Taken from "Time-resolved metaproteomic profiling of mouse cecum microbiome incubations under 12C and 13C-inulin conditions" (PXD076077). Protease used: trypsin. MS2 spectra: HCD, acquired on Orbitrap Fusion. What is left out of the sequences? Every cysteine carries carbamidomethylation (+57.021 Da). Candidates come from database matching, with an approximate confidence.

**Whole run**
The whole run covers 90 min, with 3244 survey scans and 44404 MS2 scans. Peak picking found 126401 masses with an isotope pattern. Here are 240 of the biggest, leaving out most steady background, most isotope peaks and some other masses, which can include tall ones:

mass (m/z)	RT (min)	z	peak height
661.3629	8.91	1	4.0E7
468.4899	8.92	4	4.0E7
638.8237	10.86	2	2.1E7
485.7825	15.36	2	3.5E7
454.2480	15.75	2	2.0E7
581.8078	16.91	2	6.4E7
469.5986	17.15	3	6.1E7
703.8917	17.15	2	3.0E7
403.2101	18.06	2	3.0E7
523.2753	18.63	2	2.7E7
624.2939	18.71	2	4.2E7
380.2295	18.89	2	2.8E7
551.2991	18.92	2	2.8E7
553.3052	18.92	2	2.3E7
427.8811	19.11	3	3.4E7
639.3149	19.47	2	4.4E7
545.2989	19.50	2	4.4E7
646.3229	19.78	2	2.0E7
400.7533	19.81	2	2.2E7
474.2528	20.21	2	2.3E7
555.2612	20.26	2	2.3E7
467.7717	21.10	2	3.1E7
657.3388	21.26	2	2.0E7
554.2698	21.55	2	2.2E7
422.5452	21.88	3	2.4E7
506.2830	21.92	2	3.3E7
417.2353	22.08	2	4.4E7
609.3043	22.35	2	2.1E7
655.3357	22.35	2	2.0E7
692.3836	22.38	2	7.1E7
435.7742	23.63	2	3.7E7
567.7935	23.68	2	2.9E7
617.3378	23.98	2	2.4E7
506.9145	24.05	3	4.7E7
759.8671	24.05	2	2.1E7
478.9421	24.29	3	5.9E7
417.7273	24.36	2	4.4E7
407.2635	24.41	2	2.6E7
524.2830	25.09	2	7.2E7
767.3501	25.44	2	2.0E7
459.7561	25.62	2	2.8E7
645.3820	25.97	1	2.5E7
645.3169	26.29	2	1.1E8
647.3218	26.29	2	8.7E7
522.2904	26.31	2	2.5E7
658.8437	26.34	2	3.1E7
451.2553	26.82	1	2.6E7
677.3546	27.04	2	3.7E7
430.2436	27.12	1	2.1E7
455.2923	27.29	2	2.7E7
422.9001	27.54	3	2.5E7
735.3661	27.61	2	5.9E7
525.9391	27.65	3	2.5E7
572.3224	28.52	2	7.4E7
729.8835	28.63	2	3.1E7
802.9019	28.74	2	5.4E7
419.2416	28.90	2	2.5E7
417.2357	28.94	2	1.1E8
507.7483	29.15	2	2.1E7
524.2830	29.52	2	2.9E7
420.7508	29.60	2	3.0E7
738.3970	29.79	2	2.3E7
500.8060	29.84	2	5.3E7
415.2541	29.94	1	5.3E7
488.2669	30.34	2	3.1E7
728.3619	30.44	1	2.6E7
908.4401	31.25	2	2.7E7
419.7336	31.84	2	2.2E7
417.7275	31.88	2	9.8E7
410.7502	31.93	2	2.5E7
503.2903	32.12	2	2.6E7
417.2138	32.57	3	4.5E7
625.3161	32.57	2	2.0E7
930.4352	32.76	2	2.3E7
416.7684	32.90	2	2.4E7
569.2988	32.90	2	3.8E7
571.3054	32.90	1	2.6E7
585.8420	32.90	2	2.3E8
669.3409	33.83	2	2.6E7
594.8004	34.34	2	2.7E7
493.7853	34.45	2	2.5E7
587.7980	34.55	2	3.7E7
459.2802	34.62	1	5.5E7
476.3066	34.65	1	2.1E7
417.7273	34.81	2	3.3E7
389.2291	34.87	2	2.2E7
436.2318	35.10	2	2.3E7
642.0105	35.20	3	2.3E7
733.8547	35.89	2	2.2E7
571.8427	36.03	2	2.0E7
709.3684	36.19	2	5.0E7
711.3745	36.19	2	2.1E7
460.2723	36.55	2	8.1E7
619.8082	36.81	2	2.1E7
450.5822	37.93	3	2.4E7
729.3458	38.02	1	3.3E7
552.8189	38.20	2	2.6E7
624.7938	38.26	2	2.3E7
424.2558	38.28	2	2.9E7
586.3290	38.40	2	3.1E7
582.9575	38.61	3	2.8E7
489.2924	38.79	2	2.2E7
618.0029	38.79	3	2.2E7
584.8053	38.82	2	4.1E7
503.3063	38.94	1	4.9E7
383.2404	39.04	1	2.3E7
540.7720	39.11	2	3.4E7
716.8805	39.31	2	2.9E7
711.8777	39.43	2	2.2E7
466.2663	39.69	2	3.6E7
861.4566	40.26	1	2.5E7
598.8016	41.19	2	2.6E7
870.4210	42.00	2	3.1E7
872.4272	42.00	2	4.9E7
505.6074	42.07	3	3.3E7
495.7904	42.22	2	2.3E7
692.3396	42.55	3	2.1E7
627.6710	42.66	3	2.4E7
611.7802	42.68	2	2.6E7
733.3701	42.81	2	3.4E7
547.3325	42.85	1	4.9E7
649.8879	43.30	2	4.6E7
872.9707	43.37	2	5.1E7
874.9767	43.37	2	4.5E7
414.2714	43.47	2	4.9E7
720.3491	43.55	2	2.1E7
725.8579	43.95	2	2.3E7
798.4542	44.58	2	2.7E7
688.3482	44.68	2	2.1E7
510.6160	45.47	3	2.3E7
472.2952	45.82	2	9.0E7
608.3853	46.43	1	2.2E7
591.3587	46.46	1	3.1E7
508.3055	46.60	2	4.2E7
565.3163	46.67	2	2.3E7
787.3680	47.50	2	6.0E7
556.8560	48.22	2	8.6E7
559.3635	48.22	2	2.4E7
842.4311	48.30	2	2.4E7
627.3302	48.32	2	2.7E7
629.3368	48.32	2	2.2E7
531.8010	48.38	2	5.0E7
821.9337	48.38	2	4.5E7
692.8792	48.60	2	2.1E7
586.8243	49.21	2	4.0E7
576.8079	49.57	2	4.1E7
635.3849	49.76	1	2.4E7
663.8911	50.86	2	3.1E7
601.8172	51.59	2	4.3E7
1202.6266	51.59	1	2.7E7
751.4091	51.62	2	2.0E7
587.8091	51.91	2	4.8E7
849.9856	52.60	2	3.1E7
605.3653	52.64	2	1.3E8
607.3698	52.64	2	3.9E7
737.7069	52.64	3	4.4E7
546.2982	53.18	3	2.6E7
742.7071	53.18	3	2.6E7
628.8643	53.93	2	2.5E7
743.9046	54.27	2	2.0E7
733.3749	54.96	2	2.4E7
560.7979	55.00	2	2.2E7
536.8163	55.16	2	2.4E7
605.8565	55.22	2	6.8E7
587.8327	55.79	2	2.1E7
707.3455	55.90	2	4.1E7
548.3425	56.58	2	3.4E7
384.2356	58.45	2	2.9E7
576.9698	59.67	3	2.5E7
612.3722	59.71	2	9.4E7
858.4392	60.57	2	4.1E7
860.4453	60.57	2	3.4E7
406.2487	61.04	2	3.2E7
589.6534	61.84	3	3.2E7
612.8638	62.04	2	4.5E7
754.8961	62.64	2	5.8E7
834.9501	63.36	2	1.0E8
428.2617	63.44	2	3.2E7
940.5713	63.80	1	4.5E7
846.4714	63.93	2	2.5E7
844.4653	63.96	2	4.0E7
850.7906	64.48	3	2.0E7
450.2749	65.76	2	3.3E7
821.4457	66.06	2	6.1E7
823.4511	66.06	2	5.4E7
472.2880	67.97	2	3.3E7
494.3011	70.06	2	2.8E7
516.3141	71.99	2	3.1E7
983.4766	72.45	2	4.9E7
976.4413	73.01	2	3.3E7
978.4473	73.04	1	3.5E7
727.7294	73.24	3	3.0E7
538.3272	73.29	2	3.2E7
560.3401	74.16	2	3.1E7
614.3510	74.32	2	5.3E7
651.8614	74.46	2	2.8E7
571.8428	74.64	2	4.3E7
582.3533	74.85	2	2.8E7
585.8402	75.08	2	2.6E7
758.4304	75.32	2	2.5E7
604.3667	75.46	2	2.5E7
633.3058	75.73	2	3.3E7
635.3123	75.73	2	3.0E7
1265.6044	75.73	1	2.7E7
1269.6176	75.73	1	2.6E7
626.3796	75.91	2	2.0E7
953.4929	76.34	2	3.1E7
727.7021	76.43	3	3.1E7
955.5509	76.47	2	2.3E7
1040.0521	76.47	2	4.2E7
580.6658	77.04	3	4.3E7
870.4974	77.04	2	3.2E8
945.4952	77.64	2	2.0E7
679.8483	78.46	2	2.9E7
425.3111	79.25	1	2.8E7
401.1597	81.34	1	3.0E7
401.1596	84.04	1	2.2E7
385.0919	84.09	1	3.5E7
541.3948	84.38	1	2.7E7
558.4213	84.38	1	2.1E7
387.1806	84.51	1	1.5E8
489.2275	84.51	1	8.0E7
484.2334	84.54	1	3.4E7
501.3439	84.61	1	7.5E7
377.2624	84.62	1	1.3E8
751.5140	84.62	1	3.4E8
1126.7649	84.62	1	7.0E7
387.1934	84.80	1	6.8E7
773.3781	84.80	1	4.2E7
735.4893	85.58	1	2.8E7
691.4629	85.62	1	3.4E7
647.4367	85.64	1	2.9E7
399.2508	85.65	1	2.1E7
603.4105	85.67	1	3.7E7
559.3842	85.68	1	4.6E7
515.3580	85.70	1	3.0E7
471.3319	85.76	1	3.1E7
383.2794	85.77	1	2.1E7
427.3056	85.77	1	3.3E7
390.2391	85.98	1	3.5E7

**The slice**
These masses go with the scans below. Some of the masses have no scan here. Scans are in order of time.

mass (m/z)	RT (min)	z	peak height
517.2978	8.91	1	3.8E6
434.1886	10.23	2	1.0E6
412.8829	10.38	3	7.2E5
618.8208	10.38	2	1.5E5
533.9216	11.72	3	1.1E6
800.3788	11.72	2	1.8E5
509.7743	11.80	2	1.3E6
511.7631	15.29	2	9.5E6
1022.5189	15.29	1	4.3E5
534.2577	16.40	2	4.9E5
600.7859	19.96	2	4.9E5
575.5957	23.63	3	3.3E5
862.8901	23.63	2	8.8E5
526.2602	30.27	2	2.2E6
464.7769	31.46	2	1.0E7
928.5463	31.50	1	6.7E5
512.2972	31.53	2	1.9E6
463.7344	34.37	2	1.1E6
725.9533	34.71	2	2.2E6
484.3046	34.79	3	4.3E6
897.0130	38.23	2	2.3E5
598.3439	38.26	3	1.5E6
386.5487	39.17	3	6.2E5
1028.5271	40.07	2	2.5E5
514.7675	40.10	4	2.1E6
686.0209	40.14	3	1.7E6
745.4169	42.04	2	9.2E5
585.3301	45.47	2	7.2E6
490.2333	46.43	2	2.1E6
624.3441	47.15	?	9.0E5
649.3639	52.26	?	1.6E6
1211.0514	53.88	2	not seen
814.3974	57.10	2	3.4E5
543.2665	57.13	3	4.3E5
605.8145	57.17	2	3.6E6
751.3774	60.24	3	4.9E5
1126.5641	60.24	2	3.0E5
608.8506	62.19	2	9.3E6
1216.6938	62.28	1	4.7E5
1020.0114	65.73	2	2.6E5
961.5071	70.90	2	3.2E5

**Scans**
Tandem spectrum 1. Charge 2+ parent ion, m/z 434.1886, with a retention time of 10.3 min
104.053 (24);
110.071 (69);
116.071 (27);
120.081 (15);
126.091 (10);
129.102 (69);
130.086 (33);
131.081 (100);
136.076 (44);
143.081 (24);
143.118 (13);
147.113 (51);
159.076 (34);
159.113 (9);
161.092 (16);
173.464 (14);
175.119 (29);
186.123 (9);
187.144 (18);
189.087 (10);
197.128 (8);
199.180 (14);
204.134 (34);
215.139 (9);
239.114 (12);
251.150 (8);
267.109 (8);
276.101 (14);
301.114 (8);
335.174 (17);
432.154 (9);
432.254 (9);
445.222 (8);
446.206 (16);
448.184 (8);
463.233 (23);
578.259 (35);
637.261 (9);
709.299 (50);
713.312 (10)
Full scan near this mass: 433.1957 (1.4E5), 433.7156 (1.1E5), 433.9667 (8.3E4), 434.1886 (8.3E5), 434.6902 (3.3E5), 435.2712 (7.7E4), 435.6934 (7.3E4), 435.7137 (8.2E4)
Best match: SAMDQGMK
Est. probability: 99%
Assignments:
104.05  imm(M)
129.10  y1-H2O
130.09  y1-NH3
131.08  a2
147.11  y1
159.08  b2
301.11  internal-DQG
335.17  y3
432.15  internal-MDQG
445.22  y4-H2O
446.21  y4-NH3
463.23  y4
578.26  y5
709.30  y6

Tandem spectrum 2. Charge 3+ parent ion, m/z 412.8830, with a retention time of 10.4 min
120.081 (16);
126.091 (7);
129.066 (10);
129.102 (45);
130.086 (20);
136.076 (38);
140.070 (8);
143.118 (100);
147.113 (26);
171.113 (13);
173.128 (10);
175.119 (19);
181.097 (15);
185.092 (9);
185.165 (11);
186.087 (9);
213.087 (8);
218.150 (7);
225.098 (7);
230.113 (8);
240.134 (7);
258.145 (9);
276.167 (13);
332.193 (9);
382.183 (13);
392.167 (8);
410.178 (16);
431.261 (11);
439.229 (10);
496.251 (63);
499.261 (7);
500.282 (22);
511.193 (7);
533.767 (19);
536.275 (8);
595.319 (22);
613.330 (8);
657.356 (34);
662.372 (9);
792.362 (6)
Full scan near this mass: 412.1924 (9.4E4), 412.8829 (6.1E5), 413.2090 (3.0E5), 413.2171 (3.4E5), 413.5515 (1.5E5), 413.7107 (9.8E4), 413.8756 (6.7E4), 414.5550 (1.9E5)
Best match: GLGAGSHPEVGQK
Est. probability: 90%
Assignments:
129.07  internal-GA
129.10  y1-H2O
130.09  y1-NH3
143.12  a2
147.11  y1
171.11  b2
186.09  internal-GQ
225.10  internal-SH
258.15  y2-NH3
332.19  y3
431.26  y4
496.25  y10-H2O 2+
533.77  y11 2+
657.36  y6

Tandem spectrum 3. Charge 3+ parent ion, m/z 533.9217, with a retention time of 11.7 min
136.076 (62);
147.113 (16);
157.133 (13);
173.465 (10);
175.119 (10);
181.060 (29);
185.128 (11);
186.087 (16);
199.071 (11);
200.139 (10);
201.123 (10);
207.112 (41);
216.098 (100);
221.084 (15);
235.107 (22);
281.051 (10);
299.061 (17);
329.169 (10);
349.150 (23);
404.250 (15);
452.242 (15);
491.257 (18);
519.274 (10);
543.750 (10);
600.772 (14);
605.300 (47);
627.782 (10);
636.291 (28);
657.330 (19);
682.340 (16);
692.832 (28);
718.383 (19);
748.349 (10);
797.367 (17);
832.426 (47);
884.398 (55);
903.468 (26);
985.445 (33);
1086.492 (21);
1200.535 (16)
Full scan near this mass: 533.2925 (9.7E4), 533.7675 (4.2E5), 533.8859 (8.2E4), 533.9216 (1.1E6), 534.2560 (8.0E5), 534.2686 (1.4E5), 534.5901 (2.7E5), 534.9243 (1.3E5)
Best match: SQIANTTSDYDKEK
Est. probability: 99%
Assignments:
136.08  imm(Y)
147.11  y1
157.13  internal-IA-CO
185.13  internal-IA
186.09  internal-AN
199.07  b2-NH3
216.10  b2
404.25  y3
519.27  y4
543.75  y9 2+
600.77  y10 2+
627.78  y11-NH3 2+
636.29  y11 2+
682.34  y5
692.83  y12 2+
748.35  y13-NH3 2+
797.37  y6
884.40  y7
985.45  y8
1086.49  y9
1200.54  y10

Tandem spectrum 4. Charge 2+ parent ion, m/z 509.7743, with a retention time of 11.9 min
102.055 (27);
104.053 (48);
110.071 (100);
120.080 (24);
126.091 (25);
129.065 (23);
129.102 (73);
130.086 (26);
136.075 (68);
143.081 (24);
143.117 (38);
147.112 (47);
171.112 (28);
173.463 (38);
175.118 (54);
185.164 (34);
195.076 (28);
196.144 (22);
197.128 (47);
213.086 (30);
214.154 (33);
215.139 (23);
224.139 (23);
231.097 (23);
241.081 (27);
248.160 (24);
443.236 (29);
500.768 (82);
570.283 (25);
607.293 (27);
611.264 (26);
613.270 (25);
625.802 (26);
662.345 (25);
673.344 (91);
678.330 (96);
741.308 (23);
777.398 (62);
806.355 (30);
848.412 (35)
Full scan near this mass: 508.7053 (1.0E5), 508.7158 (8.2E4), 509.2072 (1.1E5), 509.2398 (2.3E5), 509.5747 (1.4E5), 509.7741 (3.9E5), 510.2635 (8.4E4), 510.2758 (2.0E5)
Best match: QLVAEETTK
Est. probability: 99%
Assignments:
102.06  imm(E)
129.10  y1-H2O
130.09  y1-NH3
147.11  y1
214.15  a2
224.14  b2-H2O
248.16  y2
500.77  parent-H2O 2+
607.29  y5
678.33  y6
777.40  y7

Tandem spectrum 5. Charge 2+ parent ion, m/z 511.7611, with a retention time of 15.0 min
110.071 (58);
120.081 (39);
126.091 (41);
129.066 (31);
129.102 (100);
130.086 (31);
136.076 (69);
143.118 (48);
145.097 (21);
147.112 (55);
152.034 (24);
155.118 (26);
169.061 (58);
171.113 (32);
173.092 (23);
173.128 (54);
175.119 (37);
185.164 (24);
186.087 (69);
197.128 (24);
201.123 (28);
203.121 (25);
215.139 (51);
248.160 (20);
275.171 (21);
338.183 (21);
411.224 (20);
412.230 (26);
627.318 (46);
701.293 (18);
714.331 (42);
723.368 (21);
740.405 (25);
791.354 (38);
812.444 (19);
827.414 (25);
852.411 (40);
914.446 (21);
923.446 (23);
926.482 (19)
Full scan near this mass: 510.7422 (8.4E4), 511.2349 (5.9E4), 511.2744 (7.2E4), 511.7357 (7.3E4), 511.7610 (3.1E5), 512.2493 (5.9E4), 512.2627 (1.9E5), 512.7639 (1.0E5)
Best match: VAEEAFATGK
Est. probability: 90%
Assignments:
120.08  imm(F)
129.10  y1-H2O
130.09  y1-NH3
143.12  a2
147.11  y1
171.11  b2
723.37  y7
852.41  y8
923.45  y9

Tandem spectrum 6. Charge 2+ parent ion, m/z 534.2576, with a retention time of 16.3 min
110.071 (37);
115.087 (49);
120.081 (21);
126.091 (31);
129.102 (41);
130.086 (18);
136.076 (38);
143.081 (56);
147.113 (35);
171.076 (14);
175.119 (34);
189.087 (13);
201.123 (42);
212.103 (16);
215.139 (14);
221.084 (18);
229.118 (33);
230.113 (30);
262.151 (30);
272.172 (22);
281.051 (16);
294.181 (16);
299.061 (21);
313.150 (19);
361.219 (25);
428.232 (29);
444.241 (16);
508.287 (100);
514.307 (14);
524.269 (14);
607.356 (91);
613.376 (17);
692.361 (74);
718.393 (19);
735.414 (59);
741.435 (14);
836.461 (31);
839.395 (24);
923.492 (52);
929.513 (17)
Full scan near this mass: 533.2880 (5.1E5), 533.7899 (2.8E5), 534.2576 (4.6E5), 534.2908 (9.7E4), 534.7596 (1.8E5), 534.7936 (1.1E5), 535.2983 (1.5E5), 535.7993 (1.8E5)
Best match: VEM(ox)PATEFK
Est. probability: 99%
Assignments:
120.08  imm(F)
129.10  y1-H2O
130.09  y1-NH3
147.11  y1
201.12  a2
229.12  b2
294.18  y2
524.27  y4
692.36  y6
839.40  y7
Probably mixed in: AASTQVFVSR/2 at m/z 533.29, with b2 143.08, y1 175.12, b3 230.11, y2 262.15, y3 361.22, y4 508.29, y5 607.36, y6 735.41, y7 836.46, y8 923.49

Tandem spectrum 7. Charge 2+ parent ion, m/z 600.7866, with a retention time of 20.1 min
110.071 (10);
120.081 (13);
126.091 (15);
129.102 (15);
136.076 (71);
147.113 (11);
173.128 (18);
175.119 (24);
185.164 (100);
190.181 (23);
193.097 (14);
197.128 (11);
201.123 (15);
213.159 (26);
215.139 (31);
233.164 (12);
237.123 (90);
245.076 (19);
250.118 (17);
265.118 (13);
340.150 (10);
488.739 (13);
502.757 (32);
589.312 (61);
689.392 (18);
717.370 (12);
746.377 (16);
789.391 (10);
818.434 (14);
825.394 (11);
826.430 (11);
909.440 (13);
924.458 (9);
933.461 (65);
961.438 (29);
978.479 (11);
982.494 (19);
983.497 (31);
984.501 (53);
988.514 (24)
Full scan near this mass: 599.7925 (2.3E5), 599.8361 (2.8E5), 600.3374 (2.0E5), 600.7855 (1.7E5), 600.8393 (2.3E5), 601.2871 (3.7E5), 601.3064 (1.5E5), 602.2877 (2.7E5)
Best match: AGYYDQSGALR
Est. probability: 75%
Competing matches: anything else 25%
Assignments:
136.08  imm(Y)
175.12  y1
746.38  y7
909.44  y8

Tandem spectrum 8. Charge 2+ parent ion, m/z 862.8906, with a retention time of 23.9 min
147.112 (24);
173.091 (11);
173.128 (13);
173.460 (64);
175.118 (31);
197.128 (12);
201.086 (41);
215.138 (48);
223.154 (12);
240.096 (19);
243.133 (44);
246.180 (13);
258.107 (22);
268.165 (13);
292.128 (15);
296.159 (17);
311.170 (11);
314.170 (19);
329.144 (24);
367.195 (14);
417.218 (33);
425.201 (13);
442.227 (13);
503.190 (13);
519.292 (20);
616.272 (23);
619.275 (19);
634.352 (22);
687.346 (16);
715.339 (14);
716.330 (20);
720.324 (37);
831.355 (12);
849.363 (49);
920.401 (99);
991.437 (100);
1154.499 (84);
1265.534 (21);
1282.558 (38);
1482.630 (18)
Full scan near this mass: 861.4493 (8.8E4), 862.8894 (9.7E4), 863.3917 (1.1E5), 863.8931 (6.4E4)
Best match: ELAEQYAAETSDQNR
Est. probability: 99%
Assignments:
173.09  internal-AE-CO
175.12  y1
201.09  internal-AE
215.14  a2
240.10  internal-EQ-H2O
243.13  b2
258.11  internal-EQ
292.13  internal-QY
296.16  b3-H2O
314.17  b3
329.14  internal-AEQ
417.22  y3
425.20  b4-H2O
442.23  internal-LAEQ
619.28  y5
720.32  y6
831.36  y7-H2O
849.36  y7
920.40  y8
991.44  y9
1154.50  y10
1265.53  y11-NH3
1282.56  y11
1482.63  y13

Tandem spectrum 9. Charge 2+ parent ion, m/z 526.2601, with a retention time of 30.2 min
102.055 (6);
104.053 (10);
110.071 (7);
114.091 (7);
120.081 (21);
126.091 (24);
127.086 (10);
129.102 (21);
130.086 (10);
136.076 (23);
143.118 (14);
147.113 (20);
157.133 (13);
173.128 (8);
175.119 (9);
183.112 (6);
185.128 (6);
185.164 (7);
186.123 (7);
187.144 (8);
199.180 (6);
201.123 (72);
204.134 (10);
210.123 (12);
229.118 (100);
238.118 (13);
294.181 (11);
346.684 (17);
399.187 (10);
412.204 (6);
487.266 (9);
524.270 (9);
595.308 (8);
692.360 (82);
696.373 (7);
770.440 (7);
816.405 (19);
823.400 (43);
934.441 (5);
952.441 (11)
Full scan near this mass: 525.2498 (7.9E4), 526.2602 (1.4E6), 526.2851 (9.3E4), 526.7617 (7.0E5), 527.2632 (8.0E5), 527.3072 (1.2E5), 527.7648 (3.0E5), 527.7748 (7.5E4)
Against scan 6, the neutral mass is about 16.00 Da lighter. Shared peaks include that scan's b2, y1, y2, y4 and y6. Moved by the same mass: that scan's y7 to 823.40.
Best match: VEMPATEFK
Est. probability: 99%
Assignments:
102.06  imm(E)
104.05  imm(M)
120.08  imm(F)
129.10  y1-H2O
130.09  y1-NH3
147.11  y1
201.12  a2
229.12  b2
294.18  y2
346.68  y6 2+
399.19  internal-PATE
412.20  y7 2+
524.27  y4
595.31  y5
692.36  y6
823.40  y7
934.44  y8-H2O
952.44  y8

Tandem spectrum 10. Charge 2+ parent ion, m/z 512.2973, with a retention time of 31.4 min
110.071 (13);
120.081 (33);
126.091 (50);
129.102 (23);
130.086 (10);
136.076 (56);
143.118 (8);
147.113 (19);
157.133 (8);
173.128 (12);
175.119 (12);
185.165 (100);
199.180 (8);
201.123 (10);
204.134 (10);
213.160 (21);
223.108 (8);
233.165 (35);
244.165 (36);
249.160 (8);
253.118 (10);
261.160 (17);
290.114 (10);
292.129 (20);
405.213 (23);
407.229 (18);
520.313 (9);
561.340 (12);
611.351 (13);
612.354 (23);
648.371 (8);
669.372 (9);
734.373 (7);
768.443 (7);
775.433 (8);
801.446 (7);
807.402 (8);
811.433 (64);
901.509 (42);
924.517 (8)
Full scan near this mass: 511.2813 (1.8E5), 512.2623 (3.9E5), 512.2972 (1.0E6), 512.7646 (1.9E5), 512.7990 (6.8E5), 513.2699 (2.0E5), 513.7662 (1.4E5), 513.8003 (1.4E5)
Best match: VIYQIYPK
Est. probability: 99%
Assignments:
129.10  y1-H2O
130.09  y1-NH3
136.08  imm(Y)
147.11  y1
185.17  a2
213.16  b2
244.17  y2
292.13  internal-YQ
405.21  internal-IYQ
407.23  y3
520.31  y4
648.37  y5
811.43  y6
924.52  y7

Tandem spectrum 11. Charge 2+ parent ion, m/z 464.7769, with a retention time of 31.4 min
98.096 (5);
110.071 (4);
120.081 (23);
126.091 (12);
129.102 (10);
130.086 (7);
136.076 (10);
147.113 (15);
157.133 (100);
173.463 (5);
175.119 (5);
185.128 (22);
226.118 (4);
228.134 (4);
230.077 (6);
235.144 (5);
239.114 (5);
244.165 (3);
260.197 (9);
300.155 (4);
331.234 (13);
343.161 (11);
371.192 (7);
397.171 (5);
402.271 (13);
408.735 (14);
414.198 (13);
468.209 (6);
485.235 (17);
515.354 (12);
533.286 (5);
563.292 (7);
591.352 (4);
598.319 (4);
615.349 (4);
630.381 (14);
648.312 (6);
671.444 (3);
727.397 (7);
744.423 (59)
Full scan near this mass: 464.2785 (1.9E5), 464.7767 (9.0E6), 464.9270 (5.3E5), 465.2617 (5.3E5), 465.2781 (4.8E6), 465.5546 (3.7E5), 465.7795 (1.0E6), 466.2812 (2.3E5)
Best match: IANDAIAKI
Est. probability: 99%
Assignments:
157.13  a2
185.13  b2
230.08  internal-ND
260.20  y2
300.16  internal-DAI
331.23  y3
371.19  internal-DAIA
397.17  b4-NH3
414.20  b4
468.21  b5-NH3
485.24  b5
515.35  y5
598.32  b6
630.38  y6
727.40  y7-NH3
744.42  y7

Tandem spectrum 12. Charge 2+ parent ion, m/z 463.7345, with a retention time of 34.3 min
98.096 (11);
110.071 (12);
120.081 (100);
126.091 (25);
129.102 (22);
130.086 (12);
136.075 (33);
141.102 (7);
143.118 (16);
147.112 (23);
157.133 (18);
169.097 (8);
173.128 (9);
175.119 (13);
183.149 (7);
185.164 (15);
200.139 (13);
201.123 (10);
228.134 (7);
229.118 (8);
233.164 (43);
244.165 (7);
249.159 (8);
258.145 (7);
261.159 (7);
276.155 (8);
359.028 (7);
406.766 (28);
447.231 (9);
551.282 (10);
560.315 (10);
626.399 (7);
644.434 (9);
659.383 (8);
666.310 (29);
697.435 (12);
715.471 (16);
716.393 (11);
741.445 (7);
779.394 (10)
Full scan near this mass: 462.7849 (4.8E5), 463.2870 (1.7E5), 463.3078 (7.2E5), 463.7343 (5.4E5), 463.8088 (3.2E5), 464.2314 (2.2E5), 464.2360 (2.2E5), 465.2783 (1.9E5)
Best match: FLDFQEK
Est. probability: 99%
Assignments:
120.08  imm(F)
129.10  y1-H2O
130.09  y1-NH3
147.11  y1
233.16  a2
258.15  y2-H2O
261.16  b2
276.16  y2
551.28  y4
666.31  y5
779.39  y6

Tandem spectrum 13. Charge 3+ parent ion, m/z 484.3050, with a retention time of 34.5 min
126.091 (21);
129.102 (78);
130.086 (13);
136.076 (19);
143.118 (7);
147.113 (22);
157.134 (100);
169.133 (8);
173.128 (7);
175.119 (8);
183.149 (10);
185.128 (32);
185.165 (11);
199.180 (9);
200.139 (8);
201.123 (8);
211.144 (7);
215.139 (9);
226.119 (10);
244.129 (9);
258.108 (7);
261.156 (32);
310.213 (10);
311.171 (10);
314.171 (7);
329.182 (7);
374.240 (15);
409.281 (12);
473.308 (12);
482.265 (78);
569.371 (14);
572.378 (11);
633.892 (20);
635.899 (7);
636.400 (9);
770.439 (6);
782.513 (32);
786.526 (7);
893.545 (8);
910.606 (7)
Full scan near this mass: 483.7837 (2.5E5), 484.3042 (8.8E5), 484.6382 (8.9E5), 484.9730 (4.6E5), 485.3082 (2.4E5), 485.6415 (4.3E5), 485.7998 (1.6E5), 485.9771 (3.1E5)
Best match: ALEAGVKPIVVINK
Est. probability: 99%
Assignments:
129.10  y1-H2O
130.09  y1-NH3
147.11  y1
157.13  a2
183.15  internal-PI-CO
185.13  b2
211.14  internal-PI
244.13  y2-NH3
258.11  internal-EAG
261.16  y2
310.21  internal-PIV
314.17  b3
374.24  y3
409.28  internal-PIVV
473.31  y4
569.37  y11 2+
572.38  y5
633.89  y12 2+
782.51  y7
910.61  y8

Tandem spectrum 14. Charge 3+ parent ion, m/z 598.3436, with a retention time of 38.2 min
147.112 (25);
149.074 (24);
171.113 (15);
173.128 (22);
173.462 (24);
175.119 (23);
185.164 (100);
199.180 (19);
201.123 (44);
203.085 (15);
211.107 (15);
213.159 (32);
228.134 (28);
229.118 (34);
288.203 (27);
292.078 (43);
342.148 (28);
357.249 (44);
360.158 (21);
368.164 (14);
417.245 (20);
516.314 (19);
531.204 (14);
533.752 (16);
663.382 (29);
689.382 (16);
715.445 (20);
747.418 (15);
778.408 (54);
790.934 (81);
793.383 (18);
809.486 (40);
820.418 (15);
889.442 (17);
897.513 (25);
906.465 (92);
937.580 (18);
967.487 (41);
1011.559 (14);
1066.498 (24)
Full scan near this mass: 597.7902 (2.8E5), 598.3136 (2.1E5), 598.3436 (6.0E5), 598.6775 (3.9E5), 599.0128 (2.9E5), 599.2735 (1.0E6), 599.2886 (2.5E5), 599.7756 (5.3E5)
Best match: IVSGAEADIKPGNALPLK
Est. probability: 90%
Assignments:
147.11  y1
185.16  a2
213.16  b2
357.25  y3
747.42  y15 2+
790.93  y16 2+
809.49  y8
937.58  y9
Probably mixed in: MCQDFVELR/2 at m/z 599.27, with y1 175.12, y2 288.20, b2 292.08, y3 417.25, y4 516.31, y5 663.38, y6 778.41, y7 906.47, y8 1066.50

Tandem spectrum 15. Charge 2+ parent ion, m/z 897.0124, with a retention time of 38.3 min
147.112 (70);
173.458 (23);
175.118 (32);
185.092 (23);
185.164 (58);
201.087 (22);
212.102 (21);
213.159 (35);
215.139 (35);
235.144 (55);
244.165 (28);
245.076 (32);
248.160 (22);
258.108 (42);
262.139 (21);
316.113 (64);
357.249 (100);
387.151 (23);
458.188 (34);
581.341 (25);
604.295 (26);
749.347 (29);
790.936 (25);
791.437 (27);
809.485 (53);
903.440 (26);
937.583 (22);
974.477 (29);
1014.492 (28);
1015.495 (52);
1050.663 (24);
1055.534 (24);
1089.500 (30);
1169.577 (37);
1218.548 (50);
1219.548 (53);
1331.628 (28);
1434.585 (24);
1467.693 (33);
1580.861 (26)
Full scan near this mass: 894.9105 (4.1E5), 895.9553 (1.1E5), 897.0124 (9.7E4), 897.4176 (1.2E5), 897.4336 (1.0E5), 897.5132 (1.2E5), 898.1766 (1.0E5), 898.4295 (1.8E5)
The same neutral mass as scan 14, at another charge and at about the same time. Recurring here: scan 14's b2, y1, y3, y8, y9 and y16 2+.
Best match: IVSGAEADIKPGNALPLK
Est. probability: 90%
Assignments:
147.11  y1
185.16  a2
213.16  b2
258.11  internal-GAE
316.11  internal-EAD
357.25  y3
387.15  internal-AEAD
790.94  y16 2+
791.44  y16 2+ isotope
809.49  y8
937.58  y9
1050.66  y10
1580.86  y16

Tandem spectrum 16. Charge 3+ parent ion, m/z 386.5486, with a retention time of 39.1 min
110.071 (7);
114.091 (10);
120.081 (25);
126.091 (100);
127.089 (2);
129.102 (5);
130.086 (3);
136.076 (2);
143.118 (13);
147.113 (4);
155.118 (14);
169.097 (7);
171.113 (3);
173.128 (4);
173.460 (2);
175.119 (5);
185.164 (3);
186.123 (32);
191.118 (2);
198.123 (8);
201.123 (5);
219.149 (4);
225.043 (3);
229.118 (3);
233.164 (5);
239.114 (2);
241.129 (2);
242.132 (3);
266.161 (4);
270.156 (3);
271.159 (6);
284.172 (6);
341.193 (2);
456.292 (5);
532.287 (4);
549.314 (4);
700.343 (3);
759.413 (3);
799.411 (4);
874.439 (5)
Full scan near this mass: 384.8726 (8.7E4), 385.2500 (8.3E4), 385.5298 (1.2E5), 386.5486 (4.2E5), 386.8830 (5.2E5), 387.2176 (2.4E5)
Best match: IGLDGGIFTHK
Est. probability: 99%
Assignments:
110.07  imm(H)
120.08  imm(F)
129.10  y1-H2O
130.09  y1-NH3
143.12  a2
147.11  y1
171.11  b2
266.16  y2-H2O
284.17  y2
532.29  y4
759.41  y7
874.44  y8

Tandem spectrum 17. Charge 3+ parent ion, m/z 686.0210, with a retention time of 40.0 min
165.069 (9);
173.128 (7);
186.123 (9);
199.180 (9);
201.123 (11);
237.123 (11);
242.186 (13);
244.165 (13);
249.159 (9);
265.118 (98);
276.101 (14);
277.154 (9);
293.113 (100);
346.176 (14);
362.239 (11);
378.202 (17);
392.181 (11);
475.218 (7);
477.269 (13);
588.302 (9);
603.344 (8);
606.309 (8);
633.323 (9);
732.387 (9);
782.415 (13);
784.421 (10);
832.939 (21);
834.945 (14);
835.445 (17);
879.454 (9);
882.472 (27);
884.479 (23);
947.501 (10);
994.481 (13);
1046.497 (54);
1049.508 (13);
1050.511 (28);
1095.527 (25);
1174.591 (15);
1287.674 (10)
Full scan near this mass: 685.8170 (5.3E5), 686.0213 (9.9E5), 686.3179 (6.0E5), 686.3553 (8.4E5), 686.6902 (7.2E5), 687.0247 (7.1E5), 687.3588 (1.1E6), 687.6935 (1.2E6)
Best match: YEVTYIIKPDIDEDSKK
Est. probability: 99%
Assignments:
173.13  internal-VT-CO
201.12  internal-VT
242.19  internal-IK
249.16  internal-YI-CO
265.12  a2
277.15  internal-YI
293.11  b2
362.24  y3
378.20  internal-TYI
392.18  b3
477.27  y4
588.30  y5-H2O
606.31  y5
782.42  y13 2+
832.94  y14 2+
1046.50  y9
1174.59  y10
1287.67  y11

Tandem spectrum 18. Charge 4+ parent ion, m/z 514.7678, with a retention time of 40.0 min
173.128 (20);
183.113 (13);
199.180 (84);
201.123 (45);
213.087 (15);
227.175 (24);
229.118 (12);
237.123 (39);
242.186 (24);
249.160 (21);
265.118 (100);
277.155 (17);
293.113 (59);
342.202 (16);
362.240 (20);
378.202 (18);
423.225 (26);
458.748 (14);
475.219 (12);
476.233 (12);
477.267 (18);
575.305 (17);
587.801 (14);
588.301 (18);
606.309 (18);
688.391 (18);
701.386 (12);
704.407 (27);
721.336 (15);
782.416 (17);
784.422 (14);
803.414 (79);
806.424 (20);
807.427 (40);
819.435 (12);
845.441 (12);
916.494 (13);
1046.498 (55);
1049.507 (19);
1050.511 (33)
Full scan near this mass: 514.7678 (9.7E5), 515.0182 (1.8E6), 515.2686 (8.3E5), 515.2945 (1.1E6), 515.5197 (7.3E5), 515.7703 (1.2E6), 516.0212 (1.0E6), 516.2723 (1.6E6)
The same neutral mass as scan 17, at another charge and at about the same time. Recurring here: scan 17's b2, y3, y4, y5, y9 and y13 2+.
Best match: YEVTYIIKPDIDEDSKK
Est. probability: 99%
Assignments:
265.12  a2
293.11  b2
362.24  y3
378.20  internal-TYI
477.27  y4
587.80  y10 2+
588.30  y5-H2O
606.31  y5
721.34  y6
782.42  y13 2+
1046.50  y9

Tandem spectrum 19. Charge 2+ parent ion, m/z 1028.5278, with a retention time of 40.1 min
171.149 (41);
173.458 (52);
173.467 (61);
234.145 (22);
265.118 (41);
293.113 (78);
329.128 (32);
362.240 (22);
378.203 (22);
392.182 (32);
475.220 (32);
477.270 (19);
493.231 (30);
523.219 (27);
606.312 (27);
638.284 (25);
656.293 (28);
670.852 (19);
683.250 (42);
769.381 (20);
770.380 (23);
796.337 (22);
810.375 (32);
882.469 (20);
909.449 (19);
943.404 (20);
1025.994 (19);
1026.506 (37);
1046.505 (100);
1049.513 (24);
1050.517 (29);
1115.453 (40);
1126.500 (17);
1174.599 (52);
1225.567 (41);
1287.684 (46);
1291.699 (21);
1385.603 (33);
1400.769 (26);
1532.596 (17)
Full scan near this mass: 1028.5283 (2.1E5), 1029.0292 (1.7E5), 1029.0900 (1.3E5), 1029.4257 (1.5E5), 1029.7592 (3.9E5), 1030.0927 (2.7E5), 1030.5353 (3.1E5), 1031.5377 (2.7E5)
The same neutral mass as scan 17, at another charge and at about the same time. Recurring here: scan 17's b2, b3, y3, y4, y5, y9, y10 and y11.
Best match: YEVTYIIKPDIDEDSKK
Est. probability: 99%
Assignments:
265.12  a2
293.11  b2
362.24  y3
378.20  internal-TYI
392.18  b3
477.27  y4
493.23  b4
606.31  y5
638.28  b5-H2O
656.29  b5
769.38  b6
882.47  b7
1046.51  y9
1174.60  y10
1287.68  y11
1400.77  y12

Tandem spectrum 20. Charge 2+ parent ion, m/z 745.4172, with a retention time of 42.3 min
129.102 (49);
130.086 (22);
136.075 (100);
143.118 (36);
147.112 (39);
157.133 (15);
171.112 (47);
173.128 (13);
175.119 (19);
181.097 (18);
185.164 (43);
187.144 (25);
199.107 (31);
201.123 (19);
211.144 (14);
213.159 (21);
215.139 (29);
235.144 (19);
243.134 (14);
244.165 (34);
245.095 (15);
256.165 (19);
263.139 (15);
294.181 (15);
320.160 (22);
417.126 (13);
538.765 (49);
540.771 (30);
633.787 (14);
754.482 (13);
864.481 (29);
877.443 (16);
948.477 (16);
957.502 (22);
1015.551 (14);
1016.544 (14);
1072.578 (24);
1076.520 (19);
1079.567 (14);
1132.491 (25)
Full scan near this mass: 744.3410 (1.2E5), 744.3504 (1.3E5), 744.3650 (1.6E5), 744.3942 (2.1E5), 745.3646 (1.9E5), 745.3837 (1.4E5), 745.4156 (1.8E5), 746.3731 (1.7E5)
Best match: VIPTTNPTSTAIFK
Est. probability: 85%
Competing matches: anything else 15%
Assignments:
129.10  y1-H2O
130.09  y1-NH3
147.11  y1
185.16  a2
213.16  b2
294.18  y2
864.48  y8
1079.57  y10

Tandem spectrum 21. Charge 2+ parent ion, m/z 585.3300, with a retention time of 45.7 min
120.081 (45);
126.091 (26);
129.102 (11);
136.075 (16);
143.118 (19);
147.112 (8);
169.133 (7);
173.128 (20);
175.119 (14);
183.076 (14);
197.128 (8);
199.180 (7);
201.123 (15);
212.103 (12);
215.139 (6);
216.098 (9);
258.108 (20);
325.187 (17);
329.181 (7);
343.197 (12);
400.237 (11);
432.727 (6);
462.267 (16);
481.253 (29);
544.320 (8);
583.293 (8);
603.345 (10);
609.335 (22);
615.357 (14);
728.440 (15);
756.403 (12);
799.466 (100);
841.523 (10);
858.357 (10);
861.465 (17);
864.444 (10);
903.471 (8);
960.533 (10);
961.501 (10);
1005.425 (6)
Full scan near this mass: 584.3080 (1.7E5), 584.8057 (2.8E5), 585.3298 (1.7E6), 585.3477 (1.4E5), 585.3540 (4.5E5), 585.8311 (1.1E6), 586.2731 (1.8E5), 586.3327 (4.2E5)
Best match: EAGIPVILSDR
Est. probability: 90%
Assignments:
175.12  y1
183.08  b2-H2O
258.11  b3
343.20  y6-NH3 2+
400.24  y7 2+
603.35  y5
799.47  y7

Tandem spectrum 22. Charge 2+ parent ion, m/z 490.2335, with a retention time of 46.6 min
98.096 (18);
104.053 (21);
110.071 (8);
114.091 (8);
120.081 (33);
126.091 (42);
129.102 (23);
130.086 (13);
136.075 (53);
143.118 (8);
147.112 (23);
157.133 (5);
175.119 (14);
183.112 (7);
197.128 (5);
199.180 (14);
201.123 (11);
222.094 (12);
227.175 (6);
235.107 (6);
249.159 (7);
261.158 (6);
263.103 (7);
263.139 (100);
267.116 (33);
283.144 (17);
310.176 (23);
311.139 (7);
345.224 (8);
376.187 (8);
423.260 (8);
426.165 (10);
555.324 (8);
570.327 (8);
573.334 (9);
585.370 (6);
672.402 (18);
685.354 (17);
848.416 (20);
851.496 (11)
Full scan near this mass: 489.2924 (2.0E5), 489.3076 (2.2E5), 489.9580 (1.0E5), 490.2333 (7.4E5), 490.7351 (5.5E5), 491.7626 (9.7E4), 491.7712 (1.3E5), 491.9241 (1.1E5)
Best match: MYDFLYK
Est. probability: 99%
Assignments:
104.05  imm(M)
120.08  imm(F)
129.10  y1-H2O
130.09  y1-NH3
136.08  imm(Y)
147.11  y1
267.12  a2
310.18  y2
376.19  internal-DFL
423.26  y3
426.17  internal-YDF
570.33  y4
685.35  y5
848.42  y6

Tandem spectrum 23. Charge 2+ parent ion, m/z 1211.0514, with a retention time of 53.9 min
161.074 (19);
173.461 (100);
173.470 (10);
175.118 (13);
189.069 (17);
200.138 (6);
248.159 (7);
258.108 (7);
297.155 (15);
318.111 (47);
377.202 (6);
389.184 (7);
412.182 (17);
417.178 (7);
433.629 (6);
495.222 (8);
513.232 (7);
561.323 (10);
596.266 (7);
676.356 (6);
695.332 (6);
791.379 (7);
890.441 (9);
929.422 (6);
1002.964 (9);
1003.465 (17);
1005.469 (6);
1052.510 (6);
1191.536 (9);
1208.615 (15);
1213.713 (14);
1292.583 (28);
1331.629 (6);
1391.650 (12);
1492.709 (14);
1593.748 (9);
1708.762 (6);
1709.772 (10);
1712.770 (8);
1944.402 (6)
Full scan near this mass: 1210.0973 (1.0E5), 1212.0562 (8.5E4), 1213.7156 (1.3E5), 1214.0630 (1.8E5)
Best match: GMEVPAQDTTVTDADVDDALETK
Est. probability: 99%
Assignments:
161.07  a2
189.07  b2
248.16  y2
297.16  internal-PAQ
318.11  b3
377.20  y3
389.18  a4
412.18  internal-PAQD
417.18  b4
513.23  internal-PAQDT
561.32  y5
596.27  y11 2+
676.36  y6
791.38  y7
890.44  y8
1002.96  y19 2+
1003.47  y19 2+ isotope
1005.47  y9
1052.51  y20 2+
1191.54  y11
1292.58  y12
1391.65  y13
1492.71  y14
1593.75  y15
1708.76  y16
1709.77  y16 isotope

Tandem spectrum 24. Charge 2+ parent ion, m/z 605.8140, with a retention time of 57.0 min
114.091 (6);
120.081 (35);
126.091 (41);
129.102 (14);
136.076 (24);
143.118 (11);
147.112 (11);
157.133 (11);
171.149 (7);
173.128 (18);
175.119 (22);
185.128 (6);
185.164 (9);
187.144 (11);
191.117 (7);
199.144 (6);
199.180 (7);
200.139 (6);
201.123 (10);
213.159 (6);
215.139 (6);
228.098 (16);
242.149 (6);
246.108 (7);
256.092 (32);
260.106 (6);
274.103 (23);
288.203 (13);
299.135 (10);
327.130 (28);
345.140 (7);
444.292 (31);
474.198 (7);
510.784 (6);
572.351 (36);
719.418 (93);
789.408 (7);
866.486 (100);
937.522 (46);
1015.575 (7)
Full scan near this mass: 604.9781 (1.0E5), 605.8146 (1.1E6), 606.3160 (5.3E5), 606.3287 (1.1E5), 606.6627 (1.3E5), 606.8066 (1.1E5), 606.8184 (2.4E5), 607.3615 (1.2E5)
Best match: DGTAFFQGVIR
Est. probability: 99%
Assignments:
120.08  imm(F)
175.12  y1
185.16  internal-VI-CO
213.16  internal-VI
246.11  a3
256.09  b3-H2O
274.10  b3
288.20  y2
327.13  b4-H2O
345.14  b4
444.29  y4
474.20  b5-H2O
510.78  y9-H2O 2+
572.35  y5
719.42  y6
866.49  y7
937.52  y8

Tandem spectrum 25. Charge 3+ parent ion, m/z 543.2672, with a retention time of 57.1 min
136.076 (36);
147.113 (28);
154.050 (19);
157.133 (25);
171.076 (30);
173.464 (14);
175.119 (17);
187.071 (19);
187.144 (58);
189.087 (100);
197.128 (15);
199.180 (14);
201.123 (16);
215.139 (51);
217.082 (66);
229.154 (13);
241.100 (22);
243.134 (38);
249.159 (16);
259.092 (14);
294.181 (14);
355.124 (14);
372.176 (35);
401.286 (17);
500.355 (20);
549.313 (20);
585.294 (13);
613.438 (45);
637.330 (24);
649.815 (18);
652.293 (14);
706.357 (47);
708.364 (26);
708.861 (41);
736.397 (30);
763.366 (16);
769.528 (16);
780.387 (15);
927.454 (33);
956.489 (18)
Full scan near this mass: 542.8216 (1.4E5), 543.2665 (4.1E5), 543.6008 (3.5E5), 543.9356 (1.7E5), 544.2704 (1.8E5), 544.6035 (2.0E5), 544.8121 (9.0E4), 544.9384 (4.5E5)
Best match: SELEEIFKDDQFK
Est. probability: 99%
Assignments:
147.11  y1
189.09  a2
217.08  b2
294.18  y2
372.18  internal-ELE
585.29  y9 2+
649.82  y10 2+
652.29  y5
706.36  y11 2+
763.37  y6-NH3
780.39  y6
927.45  y7

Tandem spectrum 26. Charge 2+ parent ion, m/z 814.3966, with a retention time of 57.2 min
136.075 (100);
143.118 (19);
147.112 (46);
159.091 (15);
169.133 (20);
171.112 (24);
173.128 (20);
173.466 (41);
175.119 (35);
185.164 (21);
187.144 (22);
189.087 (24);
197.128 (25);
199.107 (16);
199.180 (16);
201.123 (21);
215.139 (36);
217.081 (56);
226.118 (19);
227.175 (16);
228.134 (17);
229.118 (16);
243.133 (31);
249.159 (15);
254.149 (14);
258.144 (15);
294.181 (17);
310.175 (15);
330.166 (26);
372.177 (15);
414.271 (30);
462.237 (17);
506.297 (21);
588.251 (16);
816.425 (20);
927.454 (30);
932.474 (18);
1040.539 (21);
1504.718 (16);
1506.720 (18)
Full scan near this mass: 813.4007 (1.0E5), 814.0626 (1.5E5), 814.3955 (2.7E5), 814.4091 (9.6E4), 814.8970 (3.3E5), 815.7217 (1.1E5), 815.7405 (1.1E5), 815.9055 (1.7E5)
The same neutral mass as scan 25, at another charge and at about the same time. The peaks in common include scan 25's b2, y1, y2 and y7.
Best match: SELEEIFKDDQFK
Est. probability: 99%
Assignments:
147.11  y1
189.09  a2
217.08  b2
294.18  y2
330.17  b3
372.18  internal-ELE
588.25  b5
927.45  y7
1040.54  y8

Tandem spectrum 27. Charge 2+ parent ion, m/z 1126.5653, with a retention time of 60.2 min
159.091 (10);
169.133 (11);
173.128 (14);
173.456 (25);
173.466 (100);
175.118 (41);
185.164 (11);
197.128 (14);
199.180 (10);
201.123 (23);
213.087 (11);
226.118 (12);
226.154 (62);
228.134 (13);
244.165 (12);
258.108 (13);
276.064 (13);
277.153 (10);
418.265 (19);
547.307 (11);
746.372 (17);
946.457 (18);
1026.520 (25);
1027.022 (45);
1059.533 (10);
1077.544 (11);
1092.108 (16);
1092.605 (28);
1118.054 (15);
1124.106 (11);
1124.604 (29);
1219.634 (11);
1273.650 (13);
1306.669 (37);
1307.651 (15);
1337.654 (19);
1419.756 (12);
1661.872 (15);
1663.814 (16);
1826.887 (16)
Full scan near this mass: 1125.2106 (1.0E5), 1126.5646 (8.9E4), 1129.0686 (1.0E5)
Best match: EAPKYDELSTSEEILETGIK
Est. probability: 90%
Assignments:
418.27  y4
547.31  y5
746.37  internal-PKYDEL
946.46  b8
1026.52  y18 2+
1027.02  y18 2+ isotope
1118.05  parent-NH3 2+
1219.63  y11
1306.67  y12
1419.76  y13
1663.81  y15
1826.89  y16

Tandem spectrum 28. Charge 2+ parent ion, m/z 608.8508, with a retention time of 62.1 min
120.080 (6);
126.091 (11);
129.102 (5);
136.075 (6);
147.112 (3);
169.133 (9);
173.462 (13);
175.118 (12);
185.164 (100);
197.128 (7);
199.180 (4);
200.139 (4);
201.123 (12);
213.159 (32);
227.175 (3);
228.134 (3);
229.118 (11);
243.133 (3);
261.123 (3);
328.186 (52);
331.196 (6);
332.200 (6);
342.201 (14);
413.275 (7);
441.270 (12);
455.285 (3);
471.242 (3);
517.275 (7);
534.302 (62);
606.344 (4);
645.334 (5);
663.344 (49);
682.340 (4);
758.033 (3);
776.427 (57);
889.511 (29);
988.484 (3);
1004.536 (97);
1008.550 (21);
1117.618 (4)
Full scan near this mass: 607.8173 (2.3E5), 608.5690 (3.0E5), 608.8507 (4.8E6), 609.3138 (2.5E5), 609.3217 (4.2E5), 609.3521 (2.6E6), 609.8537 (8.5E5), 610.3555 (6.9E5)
Best match: VIDLLEPYVR
Est. probability: 99%
Assignments:
136.08  imm(Y)
175.12  y1
185.16  a2
199.18  internal-LL-CO
201.12  internal-ID-CO
213.16  b2
227.18  internal-LL
229.12  internal-ID
243.13  internal-LE
261.12  internal-PY
328.19  b3
342.20  internal-IDL
413.28  a4
441.27  b4
455.29  internal-IDLL
471.24  internal-DLLE
517.28  y4-NH3
534.30  y4
645.33  y5-H2O
663.34  y5
776.43  y6
889.51  y7
1004.54  y8
1117.62  y9

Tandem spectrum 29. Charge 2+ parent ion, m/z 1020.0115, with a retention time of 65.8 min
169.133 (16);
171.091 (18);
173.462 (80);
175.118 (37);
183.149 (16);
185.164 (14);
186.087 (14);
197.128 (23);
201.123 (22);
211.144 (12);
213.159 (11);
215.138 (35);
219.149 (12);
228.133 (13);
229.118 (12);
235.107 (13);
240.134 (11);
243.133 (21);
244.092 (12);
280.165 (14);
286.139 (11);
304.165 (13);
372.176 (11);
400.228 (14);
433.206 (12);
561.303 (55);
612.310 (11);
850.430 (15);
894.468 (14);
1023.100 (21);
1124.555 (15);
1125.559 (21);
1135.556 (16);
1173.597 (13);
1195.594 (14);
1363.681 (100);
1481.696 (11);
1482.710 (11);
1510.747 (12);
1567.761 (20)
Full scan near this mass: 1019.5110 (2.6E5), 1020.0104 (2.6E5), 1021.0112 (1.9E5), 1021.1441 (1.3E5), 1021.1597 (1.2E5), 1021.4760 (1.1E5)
Best match: EIEVGFPAASETEYQLVR isolated at M+1
Est. probability: 90%
Assignments:
175.12  y1
215.14  a2
240.13  internal-PAA
243.13  b2
286.14  internal-EVG
304.17  internal-VGF
372.18  b3
433.21  internal-EVGF
1124.56  y9
1125.56  y9 isotope
1195.59  y10
1363.68  y12
1510.75  y13
1567.76  y14

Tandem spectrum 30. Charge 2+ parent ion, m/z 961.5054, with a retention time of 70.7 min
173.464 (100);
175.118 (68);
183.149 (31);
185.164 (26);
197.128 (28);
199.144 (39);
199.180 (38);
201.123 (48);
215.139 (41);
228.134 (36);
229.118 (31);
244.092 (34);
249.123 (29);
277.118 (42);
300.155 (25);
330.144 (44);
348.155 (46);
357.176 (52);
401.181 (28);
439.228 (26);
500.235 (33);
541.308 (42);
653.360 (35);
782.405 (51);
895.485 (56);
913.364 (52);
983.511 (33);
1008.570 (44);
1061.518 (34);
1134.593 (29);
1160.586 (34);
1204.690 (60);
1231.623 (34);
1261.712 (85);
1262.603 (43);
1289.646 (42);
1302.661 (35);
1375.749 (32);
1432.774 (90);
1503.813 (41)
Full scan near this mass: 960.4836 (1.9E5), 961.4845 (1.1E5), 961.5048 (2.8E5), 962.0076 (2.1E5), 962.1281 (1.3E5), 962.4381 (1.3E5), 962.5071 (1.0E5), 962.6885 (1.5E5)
Best match: EFAAAGNGPVLIETLTYR
Est. probability: 99%
Assignments:
175.12  y1
197.13  internal-PV
215.14  internal-TL
249.12  a2
277.12  b2
330.14  b3-H2O
348.16  b3
401.18  b4-H2O
439.23  y3
653.36  y5
782.41  y6
895.49  y7
1008.57  y8
1204.69  y10
1261.71  y11
1375.75  y12
1432.77  y13
1503.81  y14

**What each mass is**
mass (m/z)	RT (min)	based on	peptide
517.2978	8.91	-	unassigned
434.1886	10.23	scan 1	SAMDQGMK
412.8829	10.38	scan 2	GLGAGSHPEVGQK
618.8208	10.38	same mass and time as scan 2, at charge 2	GLGAGSHPEVGQK
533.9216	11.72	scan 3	SQIANTTSDYDKEK
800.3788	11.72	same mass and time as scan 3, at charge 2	SQIANTTSDYDKEK
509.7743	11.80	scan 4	QLVAEETTK
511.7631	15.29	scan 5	VAEEAFATGK
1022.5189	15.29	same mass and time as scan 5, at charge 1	VAEEAFATGK
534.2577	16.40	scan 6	VEM(ox)PATEFK
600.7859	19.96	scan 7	AGYYDQSGALR (uncertain)
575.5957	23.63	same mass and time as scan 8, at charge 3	ELAEQYAAETSDQNR
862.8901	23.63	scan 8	ELAEQYAAETSDQNR
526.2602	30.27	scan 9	VEMPATEFK
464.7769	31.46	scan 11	IANDAIAKI
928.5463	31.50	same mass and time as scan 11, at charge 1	IANDAIAKI
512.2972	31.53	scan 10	VIYQIYPK
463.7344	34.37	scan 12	FLDFQEK
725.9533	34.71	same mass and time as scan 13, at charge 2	ALEAGVKPIVVINK
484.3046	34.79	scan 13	ALEAGVKPIVVINK
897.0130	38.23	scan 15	IVSGAEADIKPGNALPLK
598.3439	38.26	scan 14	IVSGAEADIKPGNALPLK
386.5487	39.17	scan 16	IGLDGGIFTHK
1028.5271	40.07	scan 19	YEVTYIIKPDIDEDSKK
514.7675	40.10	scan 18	YEVTYIIKPDIDEDSKK
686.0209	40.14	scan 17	YEVTYIIKPDIDEDSKK
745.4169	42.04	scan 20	VIPTTNPTSTAIFK
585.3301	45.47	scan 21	EAGIPVILSDR
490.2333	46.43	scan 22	MYDFLYK
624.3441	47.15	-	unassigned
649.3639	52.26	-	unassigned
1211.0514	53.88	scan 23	GMEVPAQDTTVTDADVDDALETK
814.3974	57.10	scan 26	SELEEIFKDDQFK
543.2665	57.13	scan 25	SELEEIFKDDQFK
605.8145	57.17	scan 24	DGTAFFQGVIR
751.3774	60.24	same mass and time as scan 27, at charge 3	EAPKYDELSTSEEILETGIK
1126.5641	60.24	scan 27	EAPKYDELSTSEEILETGIK
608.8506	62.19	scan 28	VIDLLEPYVR
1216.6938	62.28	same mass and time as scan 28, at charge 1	VIDLLEPYVR
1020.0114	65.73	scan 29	EIEVGFPAASETEYQLVR isolated at M+1
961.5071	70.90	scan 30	EFAAAGNGPVLIETLTYR